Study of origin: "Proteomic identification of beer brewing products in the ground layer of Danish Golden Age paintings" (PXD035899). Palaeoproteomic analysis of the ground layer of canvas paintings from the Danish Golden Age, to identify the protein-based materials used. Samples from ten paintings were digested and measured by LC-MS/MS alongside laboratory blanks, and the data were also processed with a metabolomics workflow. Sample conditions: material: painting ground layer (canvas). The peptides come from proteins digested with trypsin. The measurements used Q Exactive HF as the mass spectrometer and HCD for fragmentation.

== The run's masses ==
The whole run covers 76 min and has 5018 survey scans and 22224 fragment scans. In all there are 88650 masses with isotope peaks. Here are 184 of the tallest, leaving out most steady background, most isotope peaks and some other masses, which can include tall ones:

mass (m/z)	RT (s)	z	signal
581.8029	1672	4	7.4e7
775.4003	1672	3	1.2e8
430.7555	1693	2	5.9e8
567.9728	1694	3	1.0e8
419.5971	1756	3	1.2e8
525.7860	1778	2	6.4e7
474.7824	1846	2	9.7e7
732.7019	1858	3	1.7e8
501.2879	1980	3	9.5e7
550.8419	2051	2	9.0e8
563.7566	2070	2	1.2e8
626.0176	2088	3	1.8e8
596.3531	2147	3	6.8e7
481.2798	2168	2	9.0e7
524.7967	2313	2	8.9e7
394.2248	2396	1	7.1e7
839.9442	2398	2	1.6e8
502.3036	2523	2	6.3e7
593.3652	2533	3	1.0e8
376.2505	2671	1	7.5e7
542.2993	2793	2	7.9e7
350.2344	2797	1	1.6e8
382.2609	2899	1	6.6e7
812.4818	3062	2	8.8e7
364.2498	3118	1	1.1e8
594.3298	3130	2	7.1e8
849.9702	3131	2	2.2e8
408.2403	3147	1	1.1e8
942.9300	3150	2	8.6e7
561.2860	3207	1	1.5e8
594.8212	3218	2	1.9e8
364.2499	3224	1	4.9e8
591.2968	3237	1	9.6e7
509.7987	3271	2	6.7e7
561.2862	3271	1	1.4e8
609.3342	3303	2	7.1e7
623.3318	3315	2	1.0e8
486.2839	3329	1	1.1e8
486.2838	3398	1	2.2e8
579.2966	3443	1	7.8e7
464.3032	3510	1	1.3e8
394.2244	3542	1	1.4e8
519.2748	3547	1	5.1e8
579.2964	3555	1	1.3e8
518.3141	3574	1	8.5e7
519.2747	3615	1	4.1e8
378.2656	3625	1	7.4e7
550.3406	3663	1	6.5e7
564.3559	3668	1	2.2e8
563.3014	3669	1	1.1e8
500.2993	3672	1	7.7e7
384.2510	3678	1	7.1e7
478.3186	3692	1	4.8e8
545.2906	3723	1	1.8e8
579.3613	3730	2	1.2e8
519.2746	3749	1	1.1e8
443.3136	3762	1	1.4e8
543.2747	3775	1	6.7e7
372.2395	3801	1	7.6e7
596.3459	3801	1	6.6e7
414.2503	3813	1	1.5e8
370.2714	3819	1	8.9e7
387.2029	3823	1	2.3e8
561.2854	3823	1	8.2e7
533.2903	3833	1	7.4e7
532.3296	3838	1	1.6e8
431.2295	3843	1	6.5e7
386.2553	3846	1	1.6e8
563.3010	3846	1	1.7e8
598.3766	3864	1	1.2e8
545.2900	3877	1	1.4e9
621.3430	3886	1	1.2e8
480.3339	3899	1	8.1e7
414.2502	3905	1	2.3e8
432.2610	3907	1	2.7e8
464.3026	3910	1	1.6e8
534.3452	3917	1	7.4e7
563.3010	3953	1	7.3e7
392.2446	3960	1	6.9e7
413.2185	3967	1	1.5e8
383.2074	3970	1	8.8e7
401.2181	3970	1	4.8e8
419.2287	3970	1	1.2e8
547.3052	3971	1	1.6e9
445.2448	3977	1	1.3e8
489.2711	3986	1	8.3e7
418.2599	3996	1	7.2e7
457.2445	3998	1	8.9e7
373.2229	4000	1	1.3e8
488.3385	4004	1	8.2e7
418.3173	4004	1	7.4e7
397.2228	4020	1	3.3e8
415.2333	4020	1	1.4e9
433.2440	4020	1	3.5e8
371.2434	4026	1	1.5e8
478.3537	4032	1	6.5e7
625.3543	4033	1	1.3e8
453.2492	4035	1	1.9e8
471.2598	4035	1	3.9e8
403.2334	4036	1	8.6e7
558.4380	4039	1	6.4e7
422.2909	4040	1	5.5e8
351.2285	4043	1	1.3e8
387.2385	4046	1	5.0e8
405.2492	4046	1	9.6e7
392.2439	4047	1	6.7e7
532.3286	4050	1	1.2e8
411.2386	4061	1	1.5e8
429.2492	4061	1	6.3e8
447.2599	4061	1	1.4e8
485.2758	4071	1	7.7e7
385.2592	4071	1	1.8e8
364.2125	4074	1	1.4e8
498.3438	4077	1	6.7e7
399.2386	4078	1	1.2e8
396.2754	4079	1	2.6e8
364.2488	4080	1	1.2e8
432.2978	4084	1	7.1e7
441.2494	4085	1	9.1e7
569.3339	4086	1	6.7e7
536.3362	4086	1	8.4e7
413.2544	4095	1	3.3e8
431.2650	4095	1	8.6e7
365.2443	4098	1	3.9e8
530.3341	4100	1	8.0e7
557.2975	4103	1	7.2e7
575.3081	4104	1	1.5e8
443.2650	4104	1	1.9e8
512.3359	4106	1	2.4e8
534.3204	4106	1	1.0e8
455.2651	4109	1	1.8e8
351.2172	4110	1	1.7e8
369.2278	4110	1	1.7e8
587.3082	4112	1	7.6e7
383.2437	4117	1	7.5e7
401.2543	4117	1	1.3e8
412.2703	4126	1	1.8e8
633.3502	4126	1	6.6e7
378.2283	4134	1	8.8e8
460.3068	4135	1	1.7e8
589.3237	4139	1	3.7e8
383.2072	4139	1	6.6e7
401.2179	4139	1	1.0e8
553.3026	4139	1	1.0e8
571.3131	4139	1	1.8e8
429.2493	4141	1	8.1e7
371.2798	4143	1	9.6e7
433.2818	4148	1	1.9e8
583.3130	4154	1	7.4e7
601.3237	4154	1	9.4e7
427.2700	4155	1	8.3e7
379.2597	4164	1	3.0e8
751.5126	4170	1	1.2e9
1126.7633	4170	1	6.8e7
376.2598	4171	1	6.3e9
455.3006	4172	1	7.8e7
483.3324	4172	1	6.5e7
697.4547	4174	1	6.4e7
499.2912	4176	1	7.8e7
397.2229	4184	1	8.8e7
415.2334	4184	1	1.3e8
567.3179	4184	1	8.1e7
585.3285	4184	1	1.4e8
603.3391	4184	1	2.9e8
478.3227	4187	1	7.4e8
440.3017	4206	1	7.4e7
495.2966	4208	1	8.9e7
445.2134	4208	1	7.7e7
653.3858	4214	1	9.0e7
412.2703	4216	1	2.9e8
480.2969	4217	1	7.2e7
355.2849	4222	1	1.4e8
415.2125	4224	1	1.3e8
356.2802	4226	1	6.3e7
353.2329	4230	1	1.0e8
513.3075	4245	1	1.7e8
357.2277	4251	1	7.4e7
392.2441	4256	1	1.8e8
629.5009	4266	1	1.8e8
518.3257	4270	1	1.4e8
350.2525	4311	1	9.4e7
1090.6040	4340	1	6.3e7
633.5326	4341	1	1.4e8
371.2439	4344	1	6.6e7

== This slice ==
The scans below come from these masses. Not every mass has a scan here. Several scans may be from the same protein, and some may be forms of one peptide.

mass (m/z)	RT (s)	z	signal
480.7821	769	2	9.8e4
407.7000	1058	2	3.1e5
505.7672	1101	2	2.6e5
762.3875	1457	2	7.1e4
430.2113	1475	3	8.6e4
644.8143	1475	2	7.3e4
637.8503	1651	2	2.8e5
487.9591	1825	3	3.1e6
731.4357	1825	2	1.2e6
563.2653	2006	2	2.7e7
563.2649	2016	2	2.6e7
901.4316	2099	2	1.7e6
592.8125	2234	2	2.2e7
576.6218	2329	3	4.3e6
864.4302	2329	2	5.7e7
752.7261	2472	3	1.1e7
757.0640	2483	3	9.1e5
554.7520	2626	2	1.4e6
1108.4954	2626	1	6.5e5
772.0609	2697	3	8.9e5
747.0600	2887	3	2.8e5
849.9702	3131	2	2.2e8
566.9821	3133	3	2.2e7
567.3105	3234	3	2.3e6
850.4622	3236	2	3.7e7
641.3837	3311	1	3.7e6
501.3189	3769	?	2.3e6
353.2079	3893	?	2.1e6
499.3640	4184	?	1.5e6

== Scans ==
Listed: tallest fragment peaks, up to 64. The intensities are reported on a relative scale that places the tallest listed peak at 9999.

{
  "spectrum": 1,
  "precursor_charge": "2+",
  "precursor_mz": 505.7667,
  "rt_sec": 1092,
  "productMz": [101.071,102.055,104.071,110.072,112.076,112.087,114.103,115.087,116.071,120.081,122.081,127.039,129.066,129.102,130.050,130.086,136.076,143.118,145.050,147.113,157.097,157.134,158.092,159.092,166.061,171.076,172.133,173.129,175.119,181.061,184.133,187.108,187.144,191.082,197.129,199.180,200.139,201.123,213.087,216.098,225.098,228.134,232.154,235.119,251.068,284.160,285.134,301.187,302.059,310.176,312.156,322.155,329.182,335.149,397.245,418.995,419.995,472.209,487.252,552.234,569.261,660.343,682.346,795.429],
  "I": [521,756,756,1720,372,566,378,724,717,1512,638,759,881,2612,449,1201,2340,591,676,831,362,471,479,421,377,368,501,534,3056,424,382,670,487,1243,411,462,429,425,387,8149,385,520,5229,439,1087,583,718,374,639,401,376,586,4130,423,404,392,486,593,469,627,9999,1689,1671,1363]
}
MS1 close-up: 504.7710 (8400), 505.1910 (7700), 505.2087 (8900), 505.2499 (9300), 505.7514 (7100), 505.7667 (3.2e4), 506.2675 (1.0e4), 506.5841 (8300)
Rank 1: TNLLPHC[Carbamidomethyl]R
P(correct): 99%
Protein: Alpha-amylase/trypsin inhibitor CM3 (P17314, Triticum aestivum)
Assigned peaks: 110.072 is H immonium | 112.087 is R-NH3 immonium | 158.092 is y1-NH3 | 175.119 is y1 | 200.139 is int. NL-CO | 216.098 is b2 | 228.134 is int. NL | 235.119 is int. PH | 285.134 is y4²⁺ | 301.187 is a3 | 312.156 is b3-NH3 | 329.182 is b3 | 335.149 is y2 | 472.209 is y3 | 552.234 is y4-NH3 | 569.261 is y4 | 682.346 is y5 | 795.429 is y6

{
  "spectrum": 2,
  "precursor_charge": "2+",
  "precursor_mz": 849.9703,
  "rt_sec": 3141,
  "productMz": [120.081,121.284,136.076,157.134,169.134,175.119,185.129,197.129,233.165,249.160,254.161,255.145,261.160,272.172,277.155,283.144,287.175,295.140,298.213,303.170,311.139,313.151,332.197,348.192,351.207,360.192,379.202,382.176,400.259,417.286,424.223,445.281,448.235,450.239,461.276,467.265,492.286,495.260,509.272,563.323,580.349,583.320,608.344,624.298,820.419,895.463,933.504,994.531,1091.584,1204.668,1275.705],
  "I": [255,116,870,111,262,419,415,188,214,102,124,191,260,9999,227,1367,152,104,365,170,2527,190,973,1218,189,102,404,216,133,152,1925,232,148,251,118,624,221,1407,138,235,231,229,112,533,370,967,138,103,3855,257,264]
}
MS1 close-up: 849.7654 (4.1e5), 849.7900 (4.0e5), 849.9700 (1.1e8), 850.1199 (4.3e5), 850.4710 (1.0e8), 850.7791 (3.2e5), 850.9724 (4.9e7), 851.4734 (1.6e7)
Rank 1: YFIALPVPSQPVDPR
P(correct): 99%
Protein: Alpha-amylase/trypsin inhibitor CM3 (P17314, Triticum aestivum)
Assigned peaks: 120.081 is F immonium | 136.076 is Y immonium | 157.134 is int. IA-CO | 169.134 is int. PV-CO | 175.119 is y1 | 185.129 is int. IA | 197.129 is int. PV | 233.165 is int. FI-CO | 254.161 is y2-H2O | 255.145 is y2-NH3 | 261.160 is int. FI | 272.172 is y2 | 283.144 is a2 | 295.140 is int. PSQ-H2O | 298.213 is int. IAL | 311.139 is b2 | 313.151 is int. PSQ | 332.197 is int. FIA | 424.223 is b3 | 445.281 is int. FIAL | 448.235 is y8²⁺ | 467.265 is a4 | 495.260 is b4 | 509.272 is int. PVPSQ | 580.349 is a5 | 583.320 is y5 | 608.344 is b5 | 624.298 is int. PSQPVD | 895.463 is y8 | 994.531 is y9 | 1091.584 is y10 | 1204.668 is y11 | 1275.705 is y12

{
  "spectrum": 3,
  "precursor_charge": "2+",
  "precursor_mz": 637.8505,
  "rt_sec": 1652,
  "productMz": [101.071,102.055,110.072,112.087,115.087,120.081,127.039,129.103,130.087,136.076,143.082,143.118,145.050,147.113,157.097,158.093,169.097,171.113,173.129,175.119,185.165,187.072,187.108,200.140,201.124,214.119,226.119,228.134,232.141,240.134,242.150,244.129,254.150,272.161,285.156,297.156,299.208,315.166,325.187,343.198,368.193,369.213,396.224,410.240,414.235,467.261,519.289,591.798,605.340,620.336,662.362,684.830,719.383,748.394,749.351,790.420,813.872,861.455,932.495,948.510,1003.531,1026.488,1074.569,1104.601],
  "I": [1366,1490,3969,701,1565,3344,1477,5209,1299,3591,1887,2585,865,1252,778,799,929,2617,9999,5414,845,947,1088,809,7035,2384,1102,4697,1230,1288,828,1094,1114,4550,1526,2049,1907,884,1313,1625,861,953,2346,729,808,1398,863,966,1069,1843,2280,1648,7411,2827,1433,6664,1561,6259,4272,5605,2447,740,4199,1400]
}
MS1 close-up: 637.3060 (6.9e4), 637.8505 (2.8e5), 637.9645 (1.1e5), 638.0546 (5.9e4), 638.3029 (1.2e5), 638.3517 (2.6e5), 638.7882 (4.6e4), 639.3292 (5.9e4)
Rank 1: TVAAAAAGGPYLGR
P(correct): 99%
Protein: Non-specific lipid-transfer protein (LOC123094178, A0A3B5Z0P4, Triticum aestivum)
Assigned peaks: 112.087 is R-NH3 immonium | 115.087 is int. AA-CO | 136.076 is Y immonium | 143.082 is int. AA | 143.118 is int. VA-CO | 158.093 is y1-NH3 | 171.113 is int. VA | 173.129 is a2 | 175.119 is y1 | 201.124 is b2 | 214.119 is int. AAA | 232.141 is y2 | 242.150 is int. VAA | 254.150 is b3-H2O | 272.161 is b3 | 285.156 is int. AAAA | 325.187 is b4-H2O | 343.198 is b4 | 396.224 is b5-H2O | 414.235 is b5 | 467.261 is b6-H2O | 605.340 is y5 | 662.362 is y6 | 719.383 is y7 | 790.420 is y8 | 861.455 is y9 | 932.495 is y10 | 1003.531 is y11 | 1074.569 is y12

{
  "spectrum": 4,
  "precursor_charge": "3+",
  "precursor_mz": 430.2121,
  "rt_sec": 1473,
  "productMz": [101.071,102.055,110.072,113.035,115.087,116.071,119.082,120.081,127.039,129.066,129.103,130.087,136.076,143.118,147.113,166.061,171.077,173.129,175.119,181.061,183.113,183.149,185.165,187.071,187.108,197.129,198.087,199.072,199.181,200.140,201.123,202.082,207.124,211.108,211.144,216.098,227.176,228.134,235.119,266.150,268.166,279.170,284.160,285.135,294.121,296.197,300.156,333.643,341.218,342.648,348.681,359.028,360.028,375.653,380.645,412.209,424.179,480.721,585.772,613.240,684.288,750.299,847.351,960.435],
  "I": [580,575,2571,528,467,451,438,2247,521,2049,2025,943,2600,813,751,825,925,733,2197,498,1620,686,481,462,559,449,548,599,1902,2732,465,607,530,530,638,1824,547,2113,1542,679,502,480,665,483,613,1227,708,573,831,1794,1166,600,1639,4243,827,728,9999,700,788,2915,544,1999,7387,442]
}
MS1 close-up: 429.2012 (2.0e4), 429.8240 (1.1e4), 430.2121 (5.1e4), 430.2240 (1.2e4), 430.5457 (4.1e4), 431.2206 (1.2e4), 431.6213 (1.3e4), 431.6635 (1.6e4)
Relative to scan 1, this peptide measures about 278.10 Da heavier. Shared peaks include scan 1's b2. Moved by the same mass, divided by the ion's charge: scan 1's y2 to 613.240 (y4 here), y3 to 750.299 (y5 here), y4 to 847.351 (y6 here), y4²⁺ to 424.179 (y6²⁺ here), y5 to 960.435 (y7 here).
Rank 1: TNLLPHC[Carbamidomethyl]RDY
P(correct): 99%
Protein: Alpha-amylase/trypsin inhibitor CM3 (P17314, Triticum aestivum)
Assigned peaks: 110.072 is H immonium | 136.076 is Y immonium | 183.149 is int. LP-CO | 198.087 is b2-H2O | 199.072 is b2-NH3 | 199.181 is int. LL-CO | 200.140 is int. NL-CO | 207.124 is int. PH-CO | 211.144 is int. LP | 216.098 is b2 | 227.176 is int. LL | 228.134 is int. NL | 235.119 is int. PH | 341.218 is int. NLL | 375.653 is y5²⁺ | 424.179 is y6²⁺ | 480.721 is y7²⁺ | 585.772 is y9-NH3²⁺ | 613.240 is y4 | 750.299 is y5 | 847.351 is y6 | 960.435 is y7

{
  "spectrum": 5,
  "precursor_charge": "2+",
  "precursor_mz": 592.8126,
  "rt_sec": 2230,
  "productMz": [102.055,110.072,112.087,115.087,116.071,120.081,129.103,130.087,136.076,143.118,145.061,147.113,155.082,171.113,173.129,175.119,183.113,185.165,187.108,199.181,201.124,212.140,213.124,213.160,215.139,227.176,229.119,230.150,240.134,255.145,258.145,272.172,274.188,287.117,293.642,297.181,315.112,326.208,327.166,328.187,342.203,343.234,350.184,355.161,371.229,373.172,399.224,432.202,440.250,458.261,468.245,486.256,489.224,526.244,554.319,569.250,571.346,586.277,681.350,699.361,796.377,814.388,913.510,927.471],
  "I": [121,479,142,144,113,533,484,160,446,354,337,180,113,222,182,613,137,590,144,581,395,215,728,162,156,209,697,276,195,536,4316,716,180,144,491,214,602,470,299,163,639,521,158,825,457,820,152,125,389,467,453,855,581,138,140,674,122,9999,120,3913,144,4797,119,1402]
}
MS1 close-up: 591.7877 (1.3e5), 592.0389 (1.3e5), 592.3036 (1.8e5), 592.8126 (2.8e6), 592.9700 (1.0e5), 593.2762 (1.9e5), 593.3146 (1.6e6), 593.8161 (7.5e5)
Rank 1: SGLIDLPGC[Carbamidomethyl]PR
P(correct): 99%
Protein: Alpha-amylase/trypsin inhibitor CM3 (P17314, Triticum aestivum)
Assigned peaks: 112.087 is R-NH3 immonium | 143.118 is int. GL-CO | 145.061 is b2 | 155.082 is int. PG | 171.113 is int. GL | 175.119 is y1 | 199.181 is int. LI-CO | 201.124 is int. ID-CO | 227.176 is int. LI | 229.119 is int. ID | 230.150 is a3 | 240.134 is b3-H2O | 255.145 is y2-NH3 | 258.145 is b3 | 272.172 is y2 | 293.642 is y5²⁺ | 315.112 is int. PGC[Carbamidomethyl] | 342.203 is int. LID | 343.234 is a4 | 350.184 is y6²⁺ | 371.229 is b4 | 399.224 is int. GLID | 432.202 is y3 | 458.261 is a5 | 468.245 is b5-H2O | 486.256 is b5 | 489.224 is y4 | 569.250 is y5-NH3 | 586.277 is y5 | 699.361 is y6 | 796.377 is y7-H2O | 814.388 is y7 | 927.471 is y8

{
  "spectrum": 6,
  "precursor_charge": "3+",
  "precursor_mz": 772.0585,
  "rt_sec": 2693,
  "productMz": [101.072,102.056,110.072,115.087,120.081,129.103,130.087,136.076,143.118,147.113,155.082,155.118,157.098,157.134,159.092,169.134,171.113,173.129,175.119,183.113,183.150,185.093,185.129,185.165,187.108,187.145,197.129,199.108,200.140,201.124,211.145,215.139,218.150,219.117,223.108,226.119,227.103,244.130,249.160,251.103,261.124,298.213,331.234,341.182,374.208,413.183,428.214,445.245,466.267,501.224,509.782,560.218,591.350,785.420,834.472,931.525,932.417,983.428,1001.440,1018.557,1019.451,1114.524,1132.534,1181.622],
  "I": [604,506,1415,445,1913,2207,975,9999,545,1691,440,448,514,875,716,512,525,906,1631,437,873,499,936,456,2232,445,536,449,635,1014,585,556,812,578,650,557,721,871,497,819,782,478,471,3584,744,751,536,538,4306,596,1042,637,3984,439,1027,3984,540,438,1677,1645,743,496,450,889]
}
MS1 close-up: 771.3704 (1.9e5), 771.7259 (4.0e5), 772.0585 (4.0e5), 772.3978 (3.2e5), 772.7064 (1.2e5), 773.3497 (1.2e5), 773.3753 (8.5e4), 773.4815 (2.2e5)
Rank 1: LPEWM[Oxidation]TSASIFSPMKPYLAK at M+1
P(correct): 85%
Protein: a variant or close relative of Alpha-amylase/trypsin inhibitor CM3 (P17314, Triticum aestivum)
Assigned peaks: 102.056 is E immonium | 120.081 is F immonium | 129.103 is y1-H2O | 130.087 is y1-NH3 | 136.076 is Y immonium | 147.113 is y1 | 159.092 is W immonium | 183.150 is a2 | 200.140 is y2-H2O | 201.124 is y2-NH3 | 211.145 is b2 | 218.150 is y2 | 331.234 is y3 | 374.208 is int. PYL | 413.183 is int. PEW | 445.245 is int. IFSP | 560.218 is int. PEWM[Oxidation] | 591.350 is y5 | 932.417 is b8 | 1001.440 is b9-H2O | 1019.451 is b9 | 1114.524 is b10-H2O | 1132.534 is b10

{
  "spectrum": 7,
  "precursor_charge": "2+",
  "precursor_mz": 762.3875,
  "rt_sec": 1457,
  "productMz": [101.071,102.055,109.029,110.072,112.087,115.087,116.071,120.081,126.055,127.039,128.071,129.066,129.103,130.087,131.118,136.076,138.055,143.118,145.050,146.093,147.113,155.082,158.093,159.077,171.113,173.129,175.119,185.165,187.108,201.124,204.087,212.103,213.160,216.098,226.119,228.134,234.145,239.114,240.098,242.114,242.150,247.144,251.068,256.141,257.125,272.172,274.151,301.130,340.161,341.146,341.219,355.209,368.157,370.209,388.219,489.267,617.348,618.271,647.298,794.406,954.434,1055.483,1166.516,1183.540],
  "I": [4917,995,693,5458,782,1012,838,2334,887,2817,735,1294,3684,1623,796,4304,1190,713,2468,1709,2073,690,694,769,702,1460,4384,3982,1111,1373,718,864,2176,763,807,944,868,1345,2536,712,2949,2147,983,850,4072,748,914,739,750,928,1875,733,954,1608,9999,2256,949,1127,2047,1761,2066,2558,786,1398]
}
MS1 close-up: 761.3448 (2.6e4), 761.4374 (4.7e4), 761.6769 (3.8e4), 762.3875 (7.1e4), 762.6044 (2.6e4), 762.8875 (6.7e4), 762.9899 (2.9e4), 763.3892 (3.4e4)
Rank 1: VLQQTC[Carbamidomethyl]GTFTPGSK
P(correct): 99%
Protein: Alpha-amylase/trypsin inhibitor CM3 (P17314, Triticum aestivum)
Assigned peaks: 101.071 is Q immonium | 120.081 is F immonium | 129.103 is y1-H2O | 130.087 is y1-NH3 | 147.113 is y1 | 185.165 is a2 | 213.160 is b2 | 234.145 is y2 | 242.114 is int. PGS | 341.219 is b3 | 370.209 is y4-H2O | 388.219 is y4 | 489.267 is y5 | 647.298 is y12-H2O²⁺ | 794.406 is y8 | 954.434 is y9 | 1055.483 is y10 | 1166.516 is y11-NH3 | 1183.540 is y11

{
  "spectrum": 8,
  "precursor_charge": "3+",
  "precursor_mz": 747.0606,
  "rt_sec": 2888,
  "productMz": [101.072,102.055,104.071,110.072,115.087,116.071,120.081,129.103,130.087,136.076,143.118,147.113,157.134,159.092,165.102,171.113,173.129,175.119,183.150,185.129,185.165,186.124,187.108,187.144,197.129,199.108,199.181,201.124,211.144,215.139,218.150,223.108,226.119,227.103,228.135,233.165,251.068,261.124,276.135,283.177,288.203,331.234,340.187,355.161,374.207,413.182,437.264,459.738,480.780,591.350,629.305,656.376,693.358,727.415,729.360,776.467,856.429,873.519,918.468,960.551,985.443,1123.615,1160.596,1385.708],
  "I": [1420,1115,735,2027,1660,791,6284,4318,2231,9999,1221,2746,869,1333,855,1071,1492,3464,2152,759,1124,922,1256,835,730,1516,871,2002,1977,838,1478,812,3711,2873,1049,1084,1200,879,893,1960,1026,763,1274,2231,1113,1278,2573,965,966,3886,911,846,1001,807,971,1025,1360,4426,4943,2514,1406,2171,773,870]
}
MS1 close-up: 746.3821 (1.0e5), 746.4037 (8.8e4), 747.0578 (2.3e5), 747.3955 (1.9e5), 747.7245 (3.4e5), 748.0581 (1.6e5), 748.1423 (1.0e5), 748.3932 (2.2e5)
Rank 1: LPEWMTSASIYSPGKPYLAK
P(correct): 99%
Protein: Alpha-amylase/trypsin inhibitor CM3 (P17314, Triticum aestivum)
Assigned peaks: 102.055 is E immonium | 129.103 is y1-H2O | 130.087 is y1-NH3 | 136.076 is Y immonium | 147.113 is y1 | 159.092 is W immonium | 183.150 is a2 | 201.124 is y2-NH3 | 211.144 is b2 | 218.150 is y2 | 283.177 is int. PGK | 331.234 is y3 | 340.187 is b3 | 374.207 is int. PYL | 413.182 is int. PEW | 437.264 is y8²⁺ | 480.780 is y9²⁺ | 591.350 is y5 | 656.376 is int. PGKPYL | 776.467 is y7 | 873.519 is y8 | 960.551 is y9 | 985.443 is b9-H2O | 1123.615 is y10

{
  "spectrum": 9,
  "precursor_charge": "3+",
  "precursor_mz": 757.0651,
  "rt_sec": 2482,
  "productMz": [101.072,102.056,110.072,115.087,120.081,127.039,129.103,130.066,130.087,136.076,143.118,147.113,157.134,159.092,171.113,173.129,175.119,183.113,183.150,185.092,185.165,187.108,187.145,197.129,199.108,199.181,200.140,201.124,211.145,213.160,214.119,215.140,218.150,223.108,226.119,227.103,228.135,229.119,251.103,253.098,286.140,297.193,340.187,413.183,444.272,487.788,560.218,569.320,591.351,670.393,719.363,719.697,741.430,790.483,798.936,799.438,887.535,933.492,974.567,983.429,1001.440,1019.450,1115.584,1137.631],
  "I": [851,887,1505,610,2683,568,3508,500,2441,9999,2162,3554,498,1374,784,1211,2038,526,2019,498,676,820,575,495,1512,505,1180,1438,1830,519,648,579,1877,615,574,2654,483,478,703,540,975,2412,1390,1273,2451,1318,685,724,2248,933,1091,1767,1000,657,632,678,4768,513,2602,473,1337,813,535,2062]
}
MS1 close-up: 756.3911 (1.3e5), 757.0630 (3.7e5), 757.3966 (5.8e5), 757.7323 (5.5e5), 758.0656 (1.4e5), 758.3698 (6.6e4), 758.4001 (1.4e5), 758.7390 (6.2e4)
Against scan 8, the neutral mass is about 30.01 Da heavier. Recurring here: scan 8's b2, b3, y1, y2 and y5.
Rank 1: LPEWM[Oxidation]TSASIYSPGK[Methyl]PYLAK
P(correct): 85%
Protein: Alpha-amylase/trypsin inhibitor CM3 (P17314, Triticum aestivum)
Assigned peaks: 102.056 is E immonium | 129.103 is y1-H2O | 130.087 is y1-NH3 | 136.076 is Y immonium | 147.113 is y1 | 159.092 is W immonium | 183.150 is a2 | 185.092 is int. SP | 199.108 is int. PE-CO | 200.140 is y2-H2O | 201.124 is y2-NH3 | 211.145 is b2 | 218.150 is y2 | 223.108 is int. YS-CO | 227.103 is int. PE | 251.103 is int. YS | 297.193 is int. PGK[Methyl] | 340.187 is b3 | 413.183 is int. PEW | 444.272 is y8²⁺ | 487.788 is y9²⁺ | 560.218 is int. PEWM[Oxidation] | 569.320 is y10²⁺ | 591.351 is y5 | 670.393 is int. PGK[Methyl]PYL | 719.363 is y19³⁺ | 719.697 is y19³⁺ isotope | 790.483 is y7 | 798.936 is y15²⁺ | 799.438 is y15²⁺ isotope | 887.535 is y8 | 974.567 is y9 | 1001.440 is b9-H2O | 1019.450 is b9 | 1137.631 is y10

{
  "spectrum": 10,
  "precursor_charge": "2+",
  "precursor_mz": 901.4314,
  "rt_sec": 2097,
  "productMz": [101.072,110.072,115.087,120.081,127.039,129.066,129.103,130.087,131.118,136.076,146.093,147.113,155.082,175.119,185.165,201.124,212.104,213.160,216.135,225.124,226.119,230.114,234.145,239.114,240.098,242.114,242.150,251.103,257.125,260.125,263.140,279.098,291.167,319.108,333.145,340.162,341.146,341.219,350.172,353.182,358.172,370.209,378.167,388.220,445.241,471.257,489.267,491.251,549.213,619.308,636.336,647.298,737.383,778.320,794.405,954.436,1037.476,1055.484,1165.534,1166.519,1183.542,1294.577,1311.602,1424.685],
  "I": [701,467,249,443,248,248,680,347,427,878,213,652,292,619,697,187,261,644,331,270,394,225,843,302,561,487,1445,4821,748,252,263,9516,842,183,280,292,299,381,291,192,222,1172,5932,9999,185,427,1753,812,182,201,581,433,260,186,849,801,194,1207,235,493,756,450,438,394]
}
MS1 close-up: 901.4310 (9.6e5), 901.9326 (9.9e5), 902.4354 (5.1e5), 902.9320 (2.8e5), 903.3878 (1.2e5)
Against scan 7, the neutral mass is about 278.09 Da heavier. Shared peaks include that scan's y1, y2, y4, y5, y8, y9, y10 and y11. Shifted by that mass: that scan's b2 to 491.251 (b4 here), b3 to 619.308 (b5 here).
Rank 1: DYVLQQTC[Carbamidomethyl]GTFTPGSK
P(correct): 99%
Protein: Alpha-amylase/trypsin inhibitor CM3 (P17314, Triticum aestivum)
Assigned peaks: 101.072 is Q immonium | 120.081 is F immonium | 129.103 is y1-H2O | 130.087 is y1-NH3 | 136.076 is Y immonium | 147.113 is y1 | 155.082 is int. PG | 185.165 is int. VL-CO | 212.104 is int. QT-H2O | 213.160 is int. VL | 216.135 is y2-H2O | 230.114 is int. QT | 234.145 is y2 | 242.114 is int. PGS | 242.150 is int. LQ | 251.103 is a2 | 257.125 is int. QQ | 263.140 is int. YV | 279.098 is b2 | 291.167 is y3 | 319.108 is int. TC[Carbamidomethyl]G | 340.162 is int. QQT-H2O | 341.219 is int. VLQ | 350.172 is a3 | 358.172 is int. QQT | 370.209 is y4-H2O | 378.167 is b3 | 388.220 is y4 | 471.257 is y5-H2O | 489.267 is y5 | 491.251 is b4 | 619.308 is b5 | 636.336 is y6 | 647.298 is y12-H2O²⁺ | 737.383 is y7 | 794.405 is y8 | 954.436 is y9 | 1037.476 is y10-H2O | 1055.484 is y10 | 1165.534 is y11-H2O | 1166.519 is b10 | 1183.542 is y11 | 1294.577 is y12-NH3 | 1311.602 is y12 | 1424.685 is y13

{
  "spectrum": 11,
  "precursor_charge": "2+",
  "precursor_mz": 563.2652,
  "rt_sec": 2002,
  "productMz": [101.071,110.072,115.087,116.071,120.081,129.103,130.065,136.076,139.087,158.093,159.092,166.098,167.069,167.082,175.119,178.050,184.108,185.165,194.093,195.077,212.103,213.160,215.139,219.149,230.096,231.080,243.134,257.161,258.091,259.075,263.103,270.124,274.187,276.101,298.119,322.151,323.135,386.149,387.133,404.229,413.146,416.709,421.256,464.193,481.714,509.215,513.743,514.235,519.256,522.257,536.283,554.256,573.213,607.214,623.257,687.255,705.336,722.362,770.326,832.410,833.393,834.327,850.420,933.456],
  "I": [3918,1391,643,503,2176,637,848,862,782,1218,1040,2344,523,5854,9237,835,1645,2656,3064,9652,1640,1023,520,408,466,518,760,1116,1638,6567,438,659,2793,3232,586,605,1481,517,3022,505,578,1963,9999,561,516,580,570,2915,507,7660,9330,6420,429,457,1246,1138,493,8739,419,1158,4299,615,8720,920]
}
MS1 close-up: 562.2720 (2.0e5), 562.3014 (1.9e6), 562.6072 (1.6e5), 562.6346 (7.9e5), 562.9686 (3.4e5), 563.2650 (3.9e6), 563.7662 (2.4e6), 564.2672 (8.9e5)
Rank 1: QM[Oxidation]QWDFVR
P(correct): 99%
Protein: a variant or close relative of Alpha-amylase/trypsin inhibitor CM3 (P17314, Triticum aestivum)
Assigned peaks: 101.071 is a1 | 120.081 is F immonium | 158.093 is y1-NH3 | 159.092 is W immonium | 175.119 is y1 | 212.103 is b2-CH4SO | 257.161 is y2-NH3 | 258.091 is b2-H2O | 259.075 is b2-NH3 | 263.103 is int. DF | 274.187 is y2 | 276.101 is b2 | 386.149 is b3-H2O | 387.133 is b3-NH3 | 404.229 is y3-NH3 | 416.709 is y6-H2O²⁺ | 421.256 is y3 | 519.256 is y4-NH3 | 536.283 is y4 | 554.256 is prec-H2O²⁺ | 573.213 is b4-NH3 | 687.255 is b5-H2O | 705.336 is y5-NH3 | 722.362 is y5 | 832.410 is y6-H2O | 833.393 is y6-NH3 | 834.327 is b6-H2O | 850.420 is y6 | 933.456 is y7-CH4SO

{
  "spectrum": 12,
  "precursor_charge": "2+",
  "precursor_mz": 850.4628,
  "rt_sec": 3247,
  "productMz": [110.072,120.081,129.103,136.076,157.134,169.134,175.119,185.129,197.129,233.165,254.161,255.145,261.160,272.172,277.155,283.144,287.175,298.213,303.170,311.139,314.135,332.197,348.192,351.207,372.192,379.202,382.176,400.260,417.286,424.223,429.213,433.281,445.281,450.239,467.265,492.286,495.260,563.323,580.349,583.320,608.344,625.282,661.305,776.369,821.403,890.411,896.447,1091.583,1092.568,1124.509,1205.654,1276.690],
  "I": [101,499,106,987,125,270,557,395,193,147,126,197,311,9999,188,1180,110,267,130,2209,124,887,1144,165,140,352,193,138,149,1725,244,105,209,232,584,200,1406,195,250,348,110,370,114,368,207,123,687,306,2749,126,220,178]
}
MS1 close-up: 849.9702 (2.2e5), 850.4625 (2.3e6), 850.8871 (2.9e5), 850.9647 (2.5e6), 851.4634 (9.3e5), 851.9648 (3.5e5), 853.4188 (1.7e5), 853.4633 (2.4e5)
Relative to scan 2, this peptide measures about 0.99 Da heavier. The peaks in common include scan 2's b2, b3, b4, b5, y1, y2 and y5. Shifted by that mass: that scan's y8 to 896.447, y10 to 1092.568, y11 to 1205.654, y12 to 1276.690.
Rank 1: YFIALPVPSQ[Deamidated]PVDPR
P(correct): 95%
Protein: Alpha-amylase/trypsin inhibitor CM3 (P17314, Triticum aestivum)
Assigned peaks: 120.081 is F immonium | 136.076 is Y immonium | 157.134 is int. IA-CO | 169.134 is int. PV-CO | 175.119 is y1 | 185.129 is int. IA | 197.129 is int. PV | 233.165 is int. FI-CO | 254.161 is y2-H2O | 255.145 is y2-NH3 | 261.160 is int. FI | 272.172 is y2 | 283.144 is a2 | 298.213 is int. IAL | 311.139 is b2 | 314.135 is int. PSQ[Deamidated] | 332.197 is int. FIA | 424.223 is b3 | 445.281 is int. FIAL | 467.265 is a4 | 495.260 is b4 | 580.349 is a5 | 583.320 is y5 | 608.344 is b5 | 625.282 is int. PSQ[Deamidated]PVD | 896.447 is y8 | 1092.568 is y10 | 1205.654 is y11 | 1276.690 is y12

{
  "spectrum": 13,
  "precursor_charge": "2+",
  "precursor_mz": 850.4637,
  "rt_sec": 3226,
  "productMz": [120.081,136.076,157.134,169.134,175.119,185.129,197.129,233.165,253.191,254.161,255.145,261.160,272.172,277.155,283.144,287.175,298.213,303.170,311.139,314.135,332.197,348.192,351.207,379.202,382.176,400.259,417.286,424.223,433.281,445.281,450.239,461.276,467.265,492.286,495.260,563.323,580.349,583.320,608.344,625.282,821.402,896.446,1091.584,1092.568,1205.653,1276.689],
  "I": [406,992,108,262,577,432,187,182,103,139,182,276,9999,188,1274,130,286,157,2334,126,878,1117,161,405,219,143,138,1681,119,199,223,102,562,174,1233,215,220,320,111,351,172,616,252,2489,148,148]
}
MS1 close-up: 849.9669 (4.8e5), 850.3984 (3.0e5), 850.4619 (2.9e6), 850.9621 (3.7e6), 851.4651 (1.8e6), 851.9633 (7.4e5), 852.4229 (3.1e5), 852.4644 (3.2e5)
The same precursor as scan 12 and at about the same time. The peaks in common include scan 12's b5, y1, y2, y5, y8, y10, y11 and y12.
Rank 1: YFIALPVPSQ[Deamidated]PVDPR
P(correct): 95%
Protein: Alpha-amylase/trypsin inhibitor CM3 (P17314, Triticum aestivum)
Assigned peaks: 120.081 is F immonium | 136.076 is Y immonium | 157.134 is int. IA-CO | 169.134 is int. PV-CO | 175.119 is y1 | 185.129 is int. IA | 197.129 is int. PV | 233.165 is int. FI-CO | 254.161 is y2-H2O | 255.145 is y2-NH3 | 261.160 is int. FI | 272.172 is y2 | 283.144 is a2 | 298.213 is int. IAL | 311.139 is b2 | 314.135 is int. PSQ[Deamidated] | 332.197 is int. FIA | 424.223 is b3 | 445.281 is int. FIAL | 467.265 is a4 | 495.260 is b4 | 580.349 is a5 | 583.320 is y5 | 608.344 is b5 | 625.282 is int. PSQ[Deamidated]PVD | 896.446 is y8 | 1092.568 is y10 | 1205.653 is y11 | 1276.689 is y12

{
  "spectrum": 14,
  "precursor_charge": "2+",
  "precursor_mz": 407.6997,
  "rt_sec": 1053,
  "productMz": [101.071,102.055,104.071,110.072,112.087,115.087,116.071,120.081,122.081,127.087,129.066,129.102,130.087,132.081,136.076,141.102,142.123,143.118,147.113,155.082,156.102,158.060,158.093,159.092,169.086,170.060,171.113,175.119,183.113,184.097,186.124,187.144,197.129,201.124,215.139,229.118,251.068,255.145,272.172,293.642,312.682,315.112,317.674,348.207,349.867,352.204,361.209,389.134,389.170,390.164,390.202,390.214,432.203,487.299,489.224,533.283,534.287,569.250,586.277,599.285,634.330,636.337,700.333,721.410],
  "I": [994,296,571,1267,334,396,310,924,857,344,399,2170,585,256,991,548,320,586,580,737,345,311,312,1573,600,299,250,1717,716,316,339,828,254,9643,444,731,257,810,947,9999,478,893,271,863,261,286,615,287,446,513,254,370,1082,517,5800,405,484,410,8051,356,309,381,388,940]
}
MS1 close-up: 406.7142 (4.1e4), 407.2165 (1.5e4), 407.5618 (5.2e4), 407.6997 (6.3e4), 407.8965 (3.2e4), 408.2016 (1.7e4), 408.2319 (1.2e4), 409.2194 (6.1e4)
Compared with scan 5, this peptide measures about 370.23 Da lighter. The peaks in common include that scan's y1, y2, y3, y4, y5 and y5²⁺.
Rank 1: DLPGC[Carbamidomethyl]PR
P(correct): 95%
Protein: Alpha-amylase/trypsin inhibitor CM3 (P17314, Triticum aestivum) (or a close relative)
Assigned peaks: 112.087 is R-NH3 immonium | 127.087 is int. PG-CO | 155.082 is int. PG | 158.093 is y1-NH3 | 175.119 is y1 | 201.124 is a2 | 229.118 is b2 | 255.145 is y2-NH3 | 272.172 is y2 | 293.642 is y5²⁺ | 315.112 is int. PGC[Carbamidomethyl] | 432.203 is y3 | 489.224 is y4 | 569.250 is y5-NH3 | 586.277 is y5

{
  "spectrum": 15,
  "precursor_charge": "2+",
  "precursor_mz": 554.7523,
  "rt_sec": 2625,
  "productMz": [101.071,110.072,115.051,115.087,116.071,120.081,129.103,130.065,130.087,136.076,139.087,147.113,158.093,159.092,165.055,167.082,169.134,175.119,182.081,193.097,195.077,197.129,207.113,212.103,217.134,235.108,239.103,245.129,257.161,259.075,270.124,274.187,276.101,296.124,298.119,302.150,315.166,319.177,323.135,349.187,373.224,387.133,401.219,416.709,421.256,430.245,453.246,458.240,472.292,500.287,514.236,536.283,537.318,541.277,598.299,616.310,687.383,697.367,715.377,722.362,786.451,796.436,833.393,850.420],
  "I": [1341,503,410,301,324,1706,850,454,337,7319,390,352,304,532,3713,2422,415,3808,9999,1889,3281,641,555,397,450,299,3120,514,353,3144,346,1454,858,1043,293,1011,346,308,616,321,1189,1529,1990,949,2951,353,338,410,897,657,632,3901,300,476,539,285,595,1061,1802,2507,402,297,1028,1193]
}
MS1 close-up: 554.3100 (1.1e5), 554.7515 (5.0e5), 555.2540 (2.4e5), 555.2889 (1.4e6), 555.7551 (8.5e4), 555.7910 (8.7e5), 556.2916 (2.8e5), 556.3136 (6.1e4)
Compared with scan 11, this peptide measures about 17.03 Da lighter. Recurring here: that scan's y1, y2, y3, y4, y5 and y6. Moved by the same mass: that scan's b2 to 259.075.
Rank 1: [Gln->pyro-Glu]-QM[Oxidation]QWDFVR
P(correct): 99%
Protein: a variant or close relative of Alpha-amylase/trypsin inhibitor CM3 (P17314, Triticum aestivum)
Assigned peaks: 101.071 is Q immonium | 120.081 is F immonium | 158.093 is y1-NH3 | 159.092 is W immonium | 175.119 is y1 | 195.077 is b2-CH4SO | 257.161 is y2-NH3 | 259.075 is b2 | 274.187 is y2 | 323.135 is b3-CH4SO | 387.133 is b3 | 416.709 is y6-H2O²⁺ | 421.256 is y3 | 536.283 is y4 | 722.362 is y5 | 833.393 is y6-NH3 | 850.420 is y6
Probably mixed in: VPFGVGTGVGGY (2+, m/z 555.29): 182.081 is y1 | 197.129 is b2 | 239.103 is y2 | 296.124 is y3 | 401.219 is b4 | 500.287 is b5 | 715.377 is b8

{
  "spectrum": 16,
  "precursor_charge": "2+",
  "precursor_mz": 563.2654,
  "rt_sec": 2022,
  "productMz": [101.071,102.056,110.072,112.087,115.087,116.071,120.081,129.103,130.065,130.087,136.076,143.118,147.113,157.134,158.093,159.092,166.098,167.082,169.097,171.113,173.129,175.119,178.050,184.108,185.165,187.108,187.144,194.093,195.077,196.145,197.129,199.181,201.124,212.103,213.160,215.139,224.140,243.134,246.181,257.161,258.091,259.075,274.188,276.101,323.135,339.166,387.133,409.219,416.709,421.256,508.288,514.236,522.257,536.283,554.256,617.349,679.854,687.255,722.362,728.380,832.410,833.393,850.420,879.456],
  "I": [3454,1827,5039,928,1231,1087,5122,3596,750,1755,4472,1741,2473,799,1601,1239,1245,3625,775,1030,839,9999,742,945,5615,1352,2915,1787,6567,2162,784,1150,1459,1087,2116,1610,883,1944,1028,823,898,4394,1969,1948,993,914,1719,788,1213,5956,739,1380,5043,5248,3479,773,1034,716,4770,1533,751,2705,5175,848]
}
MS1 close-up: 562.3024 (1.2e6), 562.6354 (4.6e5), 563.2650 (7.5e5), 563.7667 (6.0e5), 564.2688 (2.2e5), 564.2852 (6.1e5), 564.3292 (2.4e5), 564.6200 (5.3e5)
The same precursor as scan 11 and at about the same time. The peaks in common include that scan's b2, y1, y2, y3, y4, y5 and y6.
Rank 1: QM[Oxidation]QWDFVR
P(correct): 99%
Protein: a variant or close relative of Alpha-amylase/trypsin inhibitor CM3 (P17314, Triticum aestivum)
Assigned peaks: 101.071 is a1 | 112.087 is R-NH3 immonium | 120.081 is F immonium | 158.093 is y1-NH3 | 159.092 is W immonium | 175.119 is y1 | 212.103 is b2-CH4SO | 257.161 is y2-NH3 | 258.091 is b2-H2O | 259.075 is b2-NH3 | 274.188 is y2 | 276.101 is b2 | 387.133 is b3-NH3 | 416.709 is y6-H2O²⁺ | 421.256 is y3 | 536.283 is y4 | 554.256 is prec-H2O²⁺ | 687.255 is b5-H2O | 722.362 is y5 | 832.410 is y6-H2O | 833.393 is y6-NH3 | 850.420 is y6

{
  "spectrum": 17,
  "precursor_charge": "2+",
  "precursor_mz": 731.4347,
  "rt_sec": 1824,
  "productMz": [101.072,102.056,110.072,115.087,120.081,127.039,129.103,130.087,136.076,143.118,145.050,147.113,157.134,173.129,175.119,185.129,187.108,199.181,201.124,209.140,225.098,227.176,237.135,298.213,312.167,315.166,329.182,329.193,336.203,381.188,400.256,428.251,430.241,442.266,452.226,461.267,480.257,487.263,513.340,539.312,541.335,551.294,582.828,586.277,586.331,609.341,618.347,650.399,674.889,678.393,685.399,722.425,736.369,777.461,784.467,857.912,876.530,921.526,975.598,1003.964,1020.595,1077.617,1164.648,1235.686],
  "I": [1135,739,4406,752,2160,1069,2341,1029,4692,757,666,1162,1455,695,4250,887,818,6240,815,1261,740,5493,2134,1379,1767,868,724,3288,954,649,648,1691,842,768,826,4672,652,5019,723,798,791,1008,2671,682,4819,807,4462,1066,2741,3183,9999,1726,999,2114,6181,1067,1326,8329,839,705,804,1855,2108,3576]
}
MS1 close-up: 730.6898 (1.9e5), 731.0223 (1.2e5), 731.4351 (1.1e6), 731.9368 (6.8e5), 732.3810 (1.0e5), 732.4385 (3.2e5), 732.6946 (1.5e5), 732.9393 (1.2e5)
Rank 1: ILASGVHVVVGTPGR
P(correct): 99%
Protein: Eukaryotic initiation factor 4A (P41378, Triticum aestivum)
Assigned peaks: 110.072 is H immonium | 157.134 is int. LA-CO | 175.119 is y1 | 185.129 is int. LA | 199.181 is a2 | 209.140 is int. VH-CO | 227.176 is b2 | 237.135 is int. VH | 298.213 is b3 | 312.167 is y3-NH3 | 315.166 is int. ASGV | 329.182 is int. LASG | 329.193 is y3 | 336.203 is int. VHV | 381.188 is int. SGVH | 430.241 is y4 | 442.266 is b5 | 461.267 is y9²⁺ | 487.263 is y5 | 513.340 is a6 | 539.312 is y11²⁺ | 541.335 is b6 | 582.828 is y12²⁺ | 586.331 is y6 | 609.341 is y13-H2O²⁺ | 618.347 is y13²⁺ | 650.399 is a7 | 674.889 is y14²⁺ | 678.393 is b7 | 685.399 is y7 | 722.425 is prec-H2O²⁺ | 777.461 is b8 | 784.467 is y8 | 876.530 is b9 | 921.526 is y9 | 975.598 is b10 | 1020.595 is y10 | 1077.617 is y11 | 1164.648 is y12 | 1235.686 is y13

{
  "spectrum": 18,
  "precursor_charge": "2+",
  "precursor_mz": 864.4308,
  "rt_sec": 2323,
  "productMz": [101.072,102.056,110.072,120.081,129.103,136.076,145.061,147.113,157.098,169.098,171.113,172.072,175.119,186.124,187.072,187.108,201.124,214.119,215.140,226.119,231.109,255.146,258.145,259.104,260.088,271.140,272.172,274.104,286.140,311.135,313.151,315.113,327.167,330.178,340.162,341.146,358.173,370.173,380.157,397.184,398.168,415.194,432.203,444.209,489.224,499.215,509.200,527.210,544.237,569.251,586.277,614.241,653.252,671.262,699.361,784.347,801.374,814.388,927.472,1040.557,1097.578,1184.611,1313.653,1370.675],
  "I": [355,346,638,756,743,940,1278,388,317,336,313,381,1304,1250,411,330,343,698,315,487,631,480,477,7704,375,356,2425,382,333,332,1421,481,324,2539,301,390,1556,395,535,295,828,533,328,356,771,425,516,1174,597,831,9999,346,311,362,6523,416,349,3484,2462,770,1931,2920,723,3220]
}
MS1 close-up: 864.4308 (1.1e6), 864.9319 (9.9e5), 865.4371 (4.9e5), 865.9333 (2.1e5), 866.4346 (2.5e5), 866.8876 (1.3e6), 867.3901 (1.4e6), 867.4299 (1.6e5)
Against scan 5, this peptide measures about 543.24 Da heavier. Recurring here: scan 5's y1, y2, y3, y4, y5, y6, y7 and y8. Shifted by that mass: scan 5's b3 to 801.374 (b9 here).
Rank 1: SGNVGESGLIDLPGC[Carbamidomethyl]PR
P(correct): 99%
Protein: Alpha-amylase/trypsin inhibitor CM3 (P17314, Triticum aestivum)
Assigned peaks: 102.056 is E immonium | 129.103 is int. VG-CO | 145.061 is b2 | 157.098 is int. VG | 171.113 is int. GL | 172.072 is int. GN | 175.119 is y1 | 186.124 is int. NV-CO | 187.072 is int. GE | 214.119 is int. NV | 231.109 is a3 | 255.146 is y2-NH3 | 258.145 is int. SGL | 259.104 is b3 | 271.140 is int. GNV | 272.172 is y2 | 274.104 is int. GES | 286.140 is int. VGE | 315.113 is int. PGC[Carbamidomethyl] | 330.178 is a4 | 340.162 is b4-H2O | 341.146 is b4-NH3 | 358.173 is b4 | 397.184 is b5-H2O | 398.168 is b5-NH3 | 415.194 is b5 | 432.203 is y3 | 489.224 is y4 | 527.210 is b6-NH3 | 544.237 is b6 | 569.251 is y5-NH3 | 586.277 is y5 | 614.241 is b7-NH3 | 671.262 is b8-NH3 | 699.361 is y6 | 784.347 is b9-NH3 | 801.374 is b9 | 814.388 is y7 | 927.472 is y8 | 1040.557 is y9 | 1097.578 is y10 | 1184.611 is y11 | 1313.653 is y12 | 1370.675 is y13

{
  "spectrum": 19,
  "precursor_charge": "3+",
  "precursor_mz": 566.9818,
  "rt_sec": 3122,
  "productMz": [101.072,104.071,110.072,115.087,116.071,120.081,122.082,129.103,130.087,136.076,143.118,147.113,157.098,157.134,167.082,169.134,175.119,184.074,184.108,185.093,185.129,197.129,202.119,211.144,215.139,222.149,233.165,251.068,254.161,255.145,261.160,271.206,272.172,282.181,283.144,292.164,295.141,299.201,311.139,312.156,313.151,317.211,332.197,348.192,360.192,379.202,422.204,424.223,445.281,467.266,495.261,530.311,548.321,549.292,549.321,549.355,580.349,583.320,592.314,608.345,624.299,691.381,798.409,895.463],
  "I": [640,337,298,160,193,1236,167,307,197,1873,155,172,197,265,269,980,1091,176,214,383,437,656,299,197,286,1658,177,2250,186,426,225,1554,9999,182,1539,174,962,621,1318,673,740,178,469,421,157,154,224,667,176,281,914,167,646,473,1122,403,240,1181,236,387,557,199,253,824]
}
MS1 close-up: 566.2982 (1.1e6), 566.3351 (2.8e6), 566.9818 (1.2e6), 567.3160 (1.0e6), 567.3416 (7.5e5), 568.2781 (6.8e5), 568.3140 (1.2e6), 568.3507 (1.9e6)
The same neutral mass as scan 2, in a different charge state and at about the same time. Shared peaks include scan 2's b2, b3, b4, b5, y1, y2, y5 and y8.
Rank 1: YFIALPVPSQPVDPR
P(correct): 99%
Protein: Alpha-amylase/trypsin inhibitor CM3 (P17314, Triticum aestivum)
Assigned peaks: 101.072 is Q immonium | 120.081 is F immonium | 136.076 is Y immonium | 157.098 is int. PS-CO | 157.134 is int. IA-CO | 167.082 is int. PS-H2O | 169.134 is int. PV-CO | 175.119 is y1 | 185.093 is int. PS | 185.129 is int. IA | 197.129 is int. PV | 211.144 is int. LP | 233.165 is int. FI-CO | 254.161 is y2-H2O | 255.145 is y2-NH3 | 261.160 is int. FI | 272.172 is y2 | 282.181 is int. ALP | 283.144 is a2 | 292.164 is y5²⁺ | 295.141 is int. PSQ-H2O | 311.139 is b2 | 312.156 is int. PVD | 313.151 is int. PSQ | 332.197 is int. FIA | 424.223 is b3 | 445.281 is int. FIAL | 467.266 is a4 | 495.261 is b4 | 580.349 is a5 | 583.320 is y5 | 608.345 is b5 | 624.299 is int. PSQPVD | 798.409 is y7 | 895.463 is y8

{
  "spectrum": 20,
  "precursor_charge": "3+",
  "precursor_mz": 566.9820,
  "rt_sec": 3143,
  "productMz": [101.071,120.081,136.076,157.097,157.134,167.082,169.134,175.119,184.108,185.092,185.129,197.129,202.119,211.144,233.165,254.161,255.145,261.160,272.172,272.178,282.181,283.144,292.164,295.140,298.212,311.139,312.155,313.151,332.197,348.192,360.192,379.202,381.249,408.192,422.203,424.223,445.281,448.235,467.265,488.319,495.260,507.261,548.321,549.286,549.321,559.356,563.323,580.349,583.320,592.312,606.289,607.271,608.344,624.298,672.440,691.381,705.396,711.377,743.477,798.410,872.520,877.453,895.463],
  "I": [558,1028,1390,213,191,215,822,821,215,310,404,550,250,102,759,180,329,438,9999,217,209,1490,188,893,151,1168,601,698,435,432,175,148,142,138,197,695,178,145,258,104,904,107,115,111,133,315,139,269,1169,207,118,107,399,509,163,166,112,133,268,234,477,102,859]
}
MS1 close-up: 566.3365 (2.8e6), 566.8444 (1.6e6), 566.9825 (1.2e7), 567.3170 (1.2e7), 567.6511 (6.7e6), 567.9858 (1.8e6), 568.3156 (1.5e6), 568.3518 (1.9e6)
Same precursor as scan 19 and at about the same time. Shared peaks include that scan's b4, b5, y1, y2, y5, y5²⁺, y7 and y8.
Rank 1: YFIALPVPSQPVDPR
P(correct): 99%
Protein: Alpha-amylase/trypsin inhibitor CM3 (P17314, Triticum aestivum)
Assigned peaks: 101.071 is Q immonium | 120.081 is F immonium | 136.076 is Y immonium | 157.097 is int. PS-CO | 157.134 is int. IA-CO | 167.082 is int. PS-H2O | 169.134 is int. PV-CO | 175.119 is y1 | 185.092 is int. PS | 185.129 is int. IA | 197.129 is int. PV | 211.144 is int. LP | 254.161 is y2-H2O | 255.145 is y2-NH3 | 272.172 is y2 | 282.181 is int. ALP | 283.144 is a2 | 292.164 is y5²⁺ | 295.140 is int. PSQ-H2O | 298.212 is int. IAL | 311.139 is b2 | 312.155 is int. PVD | 313.151 is int. PSQ | 332.197 is int. FIA | 381.249 is int. ALPV | 424.223 is b3 | 445.281 is int. FIAL | 448.235 is y8²⁺ | 467.265 is a4 | 495.260 is b4 | 580.349 is a5 | 583.320 is y5 | 608.344 is b5 | 624.298 is int. PSQPVD | 705.396 is b6 | 711.377 is y6 | 798.410 is y7 | 877.453 is y8-H2O | 895.463 is y8
Probably mixed in: FLEAIALISR (2+, m/z 566.84): 261.160 is b2 | 488.319 is y4 | 559.356 is y5 | 672.440 is y6 | 743.477 is y7 | 872.520 is y8

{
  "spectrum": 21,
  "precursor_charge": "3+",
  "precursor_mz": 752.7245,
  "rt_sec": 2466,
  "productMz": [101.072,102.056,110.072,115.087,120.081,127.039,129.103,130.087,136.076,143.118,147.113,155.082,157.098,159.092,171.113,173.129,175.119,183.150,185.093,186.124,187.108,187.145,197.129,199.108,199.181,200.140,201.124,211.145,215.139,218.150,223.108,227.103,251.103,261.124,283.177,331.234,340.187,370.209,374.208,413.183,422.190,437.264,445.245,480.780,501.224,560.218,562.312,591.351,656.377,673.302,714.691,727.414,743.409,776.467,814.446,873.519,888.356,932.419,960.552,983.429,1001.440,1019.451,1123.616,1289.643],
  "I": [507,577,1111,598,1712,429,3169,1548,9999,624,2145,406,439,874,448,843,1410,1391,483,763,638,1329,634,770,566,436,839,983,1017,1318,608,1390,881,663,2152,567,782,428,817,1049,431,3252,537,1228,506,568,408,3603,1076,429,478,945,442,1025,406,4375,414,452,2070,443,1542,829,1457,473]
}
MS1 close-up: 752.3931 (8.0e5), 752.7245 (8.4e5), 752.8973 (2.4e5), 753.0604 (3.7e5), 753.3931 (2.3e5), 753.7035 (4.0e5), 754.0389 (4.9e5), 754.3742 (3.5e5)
Rank 1: LPEWM[Oxidation]TSASIYSPGKPYLAK at M+1
P(correct): 98%
Protein: Alpha-amylase/trypsin inhibitor CM3 (P17314, Triticum aestivum)
Assigned peaks: 102.056 is E immonium | 129.103 is y1-H2O | 130.087 is y1-NH3 | 136.076 is Y immonium | 147.113 is y1 | 155.082 is int. PG | 157.098 is int. SP-CO | 159.092 is W immonium | 183.150 is a2 | 185.093 is int. SP | 186.124 is int. GK | 199.108 is int. PE-CO | 200.140 is y2-H2O | 201.124 is y2-NH3 | 211.145 is b2 | 218.150 is y2 | 223.108 is int. YS-CO | 227.103 is int. PE | 251.103 is int. YS | 261.124 is int. PY | 283.177 is int. PGK | 331.234 is y3 | 340.187 is b3 | 370.209 is int. SPGK | 374.208 is int. PYL | 413.183 is int. PEW | 437.264 is y8²⁺ | 445.245 is int. PYLA | 480.780 is y9²⁺ | 560.218 is int. PEWM[Oxidation] | 562.312 is y10²⁺ | 591.351 is y5 | 656.377 is int. PGKPYL | 673.302 is b5 | 714.691 is y19³⁺ | 776.467 is y7 | 873.519 is y8 | 932.419 is b8 | 960.552 is y9 | 1001.440 is b9-H2O | 1019.451 is b9 | 1123.616 is y10

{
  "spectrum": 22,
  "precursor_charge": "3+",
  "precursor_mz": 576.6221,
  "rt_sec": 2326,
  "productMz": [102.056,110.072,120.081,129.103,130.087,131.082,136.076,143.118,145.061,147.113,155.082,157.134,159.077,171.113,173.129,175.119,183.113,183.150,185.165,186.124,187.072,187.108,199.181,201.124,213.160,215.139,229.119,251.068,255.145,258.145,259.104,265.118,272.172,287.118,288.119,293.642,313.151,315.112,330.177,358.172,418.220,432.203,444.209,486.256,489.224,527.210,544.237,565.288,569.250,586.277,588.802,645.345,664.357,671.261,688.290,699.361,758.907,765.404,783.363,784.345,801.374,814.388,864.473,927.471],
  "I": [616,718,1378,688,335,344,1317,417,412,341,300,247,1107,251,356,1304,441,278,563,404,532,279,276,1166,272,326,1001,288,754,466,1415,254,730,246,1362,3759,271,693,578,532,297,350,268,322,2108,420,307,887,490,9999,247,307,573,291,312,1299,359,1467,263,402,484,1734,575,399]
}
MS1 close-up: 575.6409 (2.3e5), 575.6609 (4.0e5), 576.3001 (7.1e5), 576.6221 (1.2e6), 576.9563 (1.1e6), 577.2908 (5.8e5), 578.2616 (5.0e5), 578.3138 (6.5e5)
Same neutral mass as scan 18, in a different charge state and at about the same time. Recurring here: scan 18's y1, y2, y3, y4, y5, y6, y7 and y8.
Rank 1: SGNVGESGLIDLPGC[Carbamidomethyl]PR
P(correct): 99%
Protein: Alpha-amylase/trypsin inhibitor CM3 (P17314, Triticum aestivum)
Assigned peaks: 102.056 is E immonium | 143.118 is int. GL-CO | 145.061 is b2 | 155.082 is int. PG | 159.077 is int. GE-CO | 171.113 is int. GL | 175.119 is y1 | 187.072 is int. GE | 201.124 is int. ID-CO | 229.119 is int. ID | 255.145 is y2-NH3 | 258.145 is int. SGL | 259.104 is b3 | 272.172 is y2 | 293.642 is y5²⁺ | 315.112 is int. PGC[Carbamidomethyl] | 330.177 is a4 | 358.172 is b4 | 432.203 is y3 | 489.224 is y4 | 527.210 is b6-NH3 | 544.237 is b6 | 569.250 is y5-NH3 | 586.277 is y5 | 671.261 is b8-NH3 | 688.290 is b8 | 699.361 is y6 | 783.363 is b9-H2O | 784.345 is b9-NH3 | 801.374 is b9 | 814.388 is y7 | 927.471 is y8

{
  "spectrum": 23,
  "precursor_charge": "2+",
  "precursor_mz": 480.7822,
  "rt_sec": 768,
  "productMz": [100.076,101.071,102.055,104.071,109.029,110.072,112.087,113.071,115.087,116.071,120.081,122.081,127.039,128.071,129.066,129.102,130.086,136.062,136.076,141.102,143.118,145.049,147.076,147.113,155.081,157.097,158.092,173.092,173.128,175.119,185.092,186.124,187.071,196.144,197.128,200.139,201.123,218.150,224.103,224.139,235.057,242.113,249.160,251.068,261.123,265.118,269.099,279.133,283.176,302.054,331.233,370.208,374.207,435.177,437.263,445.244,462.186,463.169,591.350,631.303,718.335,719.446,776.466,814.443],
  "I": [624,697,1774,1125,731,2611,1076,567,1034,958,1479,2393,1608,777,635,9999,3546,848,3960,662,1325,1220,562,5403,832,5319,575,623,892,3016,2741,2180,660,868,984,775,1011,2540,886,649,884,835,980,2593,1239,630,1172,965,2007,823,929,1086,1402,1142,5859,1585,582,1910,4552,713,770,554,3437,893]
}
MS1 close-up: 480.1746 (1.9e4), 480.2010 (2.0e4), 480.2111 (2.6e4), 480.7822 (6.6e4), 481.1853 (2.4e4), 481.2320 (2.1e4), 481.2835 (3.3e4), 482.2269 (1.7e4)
Against scan 8, the neutral mass is about 1278.61 Da lighter. Recurring here: scan 8's y1, y2, y3, y5, y7 and y8²⁺.
Rank 1: SPGKPYLAK
P(correct): 99%
Protein: Alpha-amylase/trypsin inhibitor CM3 (P17314, Triticum aestivum)
Assigned peaks: 129.102 is y1-H2O | 130.086 is y1-NH3 | 136.076 is Y immonium | 147.113 is y1 | 155.081 is int. PG | 157.097 is a2 | 185.092 is b2 | 186.124 is int. GK | 200.139 is y2-H2O | 201.123 is y2-NH3 | 218.150 is y2 | 224.103 is b3-H2O | 242.113 is b3 | 261.123 is int. PY | 283.176 is int. PGK | 331.233 is y3 | 370.208 is b4 | 374.207 is int. PYL | 437.263 is y8²⁺ | 445.244 is int. PYLA | 591.350 is y5 | 719.446 is y6 | 776.466 is y7 | 814.443 is b8

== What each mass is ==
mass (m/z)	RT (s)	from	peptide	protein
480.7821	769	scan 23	SPGKPYLAK	Alpha-amylase/trypsin inhibitor CM3 (P17314)
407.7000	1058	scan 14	DLPGC[Carbamidomethyl]PR	Alpha-amylase/trypsin inhibitor CM3 (P17314) (or a close relative)
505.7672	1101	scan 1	TNLLPHC[Carbamidomethyl]R	Alpha-amylase/trypsin inhibitor CM3 (P17314)
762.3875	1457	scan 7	VLQQTC[Carbamidomethyl]GTFTPGSK	Alpha-amylase/trypsin inhibitor CM3 (P17314)
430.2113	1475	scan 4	TNLLPHC[Carbamidomethyl]RDY	Alpha-amylase/trypsin inhibitor CM3 (P17314)
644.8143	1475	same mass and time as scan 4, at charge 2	TNLLPHC[Carbamidomethyl]RDY	Alpha-amylase/trypsin inhibitor CM3 (P17314)
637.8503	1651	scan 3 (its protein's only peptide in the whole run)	TVAAAAAGGPYLGR	Non-specific lipid-transfer protein (A0A3B5Z0P4) (rests on one peptide)
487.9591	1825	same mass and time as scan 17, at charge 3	ILASGVHVVVGTPGR	Eukaryotic initiation factor 4A (P41378)
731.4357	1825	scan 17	ILASGVHVVVGTPGR	Eukaryotic initiation factor 4A (P41378)
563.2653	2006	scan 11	QM[Oxidation]QWDFVR	a variant or close relative of Alpha-amylase/trypsin inhibitor CM3 (P17314)
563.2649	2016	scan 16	QM[Oxidation]QWDFVR	a variant or close relative of Alpha-amylase/trypsin inhibitor CM3 (P17314)
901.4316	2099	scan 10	DYVLQQTC[Carbamidomethyl]GTFTPGSK	Alpha-amylase/trypsin inhibitor CM3 (P17314)
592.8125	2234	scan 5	SGLIDLPGC[Carbamidomethyl]PR	Alpha-amylase/trypsin inhibitor CM3 (P17314)
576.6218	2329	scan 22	SGNVGESGLIDLPGC[Carbamidomethyl]PR	Alpha-amylase/trypsin inhibitor CM3 (P17314)
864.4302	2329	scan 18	SGNVGESGLIDLPGC[Carbamidomethyl]PR	Alpha-amylase/trypsin inhibitor CM3 (P17314)
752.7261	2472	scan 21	LPEWM[Oxidation]TSASIYSPGKPYLAK at M+1	Alpha-amylase/trypsin inhibitor CM3 (P17314)
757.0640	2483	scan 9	LPEWM[Oxidation]TSASIYSPGK[Methyl]PYLAK	Alpha-amylase/trypsin inhibitor CM3 (P17314)
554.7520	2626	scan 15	[Gln->pyro-Glu]-QM[Oxidation]QWDFVR	a variant or close relative of Alpha-amylase/trypsin inhibitor CM3 (P17314)
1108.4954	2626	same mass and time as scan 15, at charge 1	[Gln->pyro-Glu]-QM[Oxidation]QWDFVR	a variant or close relative of Alpha-amylase/trypsin inhibitor CM3 (P17314)
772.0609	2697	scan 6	LPEWM[Oxidation]TSASIFSPMKPYLAK at M+1	a variant or close relative of Alpha-amylase/trypsin inhibitor CM3 (P17314)
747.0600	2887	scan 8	LPEWMTSASIYSPGKPYLAK	Alpha-amylase/trypsin inhibitor CM3 (P17314)
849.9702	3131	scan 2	YFIALPVPSQPVDPR	Alpha-amylase/trypsin inhibitor CM3 (P17314)
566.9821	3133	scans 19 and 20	YFIALPVPSQPVDPR	Alpha-amylase/trypsin inhibitor CM3 (P17314)
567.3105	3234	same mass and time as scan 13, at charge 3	YFIALPVPSQ[Deamidated]PVDPR	Alpha-amylase/trypsin inhibitor CM3 (P17314)
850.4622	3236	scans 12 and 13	YFIALPVPSQ[Deamidated]PVDPR	Alpha-amylase/trypsin inhibitor CM3 (P17314)
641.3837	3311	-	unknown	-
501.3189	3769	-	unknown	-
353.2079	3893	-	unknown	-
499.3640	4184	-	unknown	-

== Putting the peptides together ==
- Scans 1, 2, 4, 5, 6, 7, 8, 9, 10, 11, 12, 13, 14, 15, 16, 18, 19, 20, 21, 22 and 23: 12 peptides of Alpha-amylase/trypsin inhibitor CM3 (P17314, Triticum aestivum) or of its close relatives.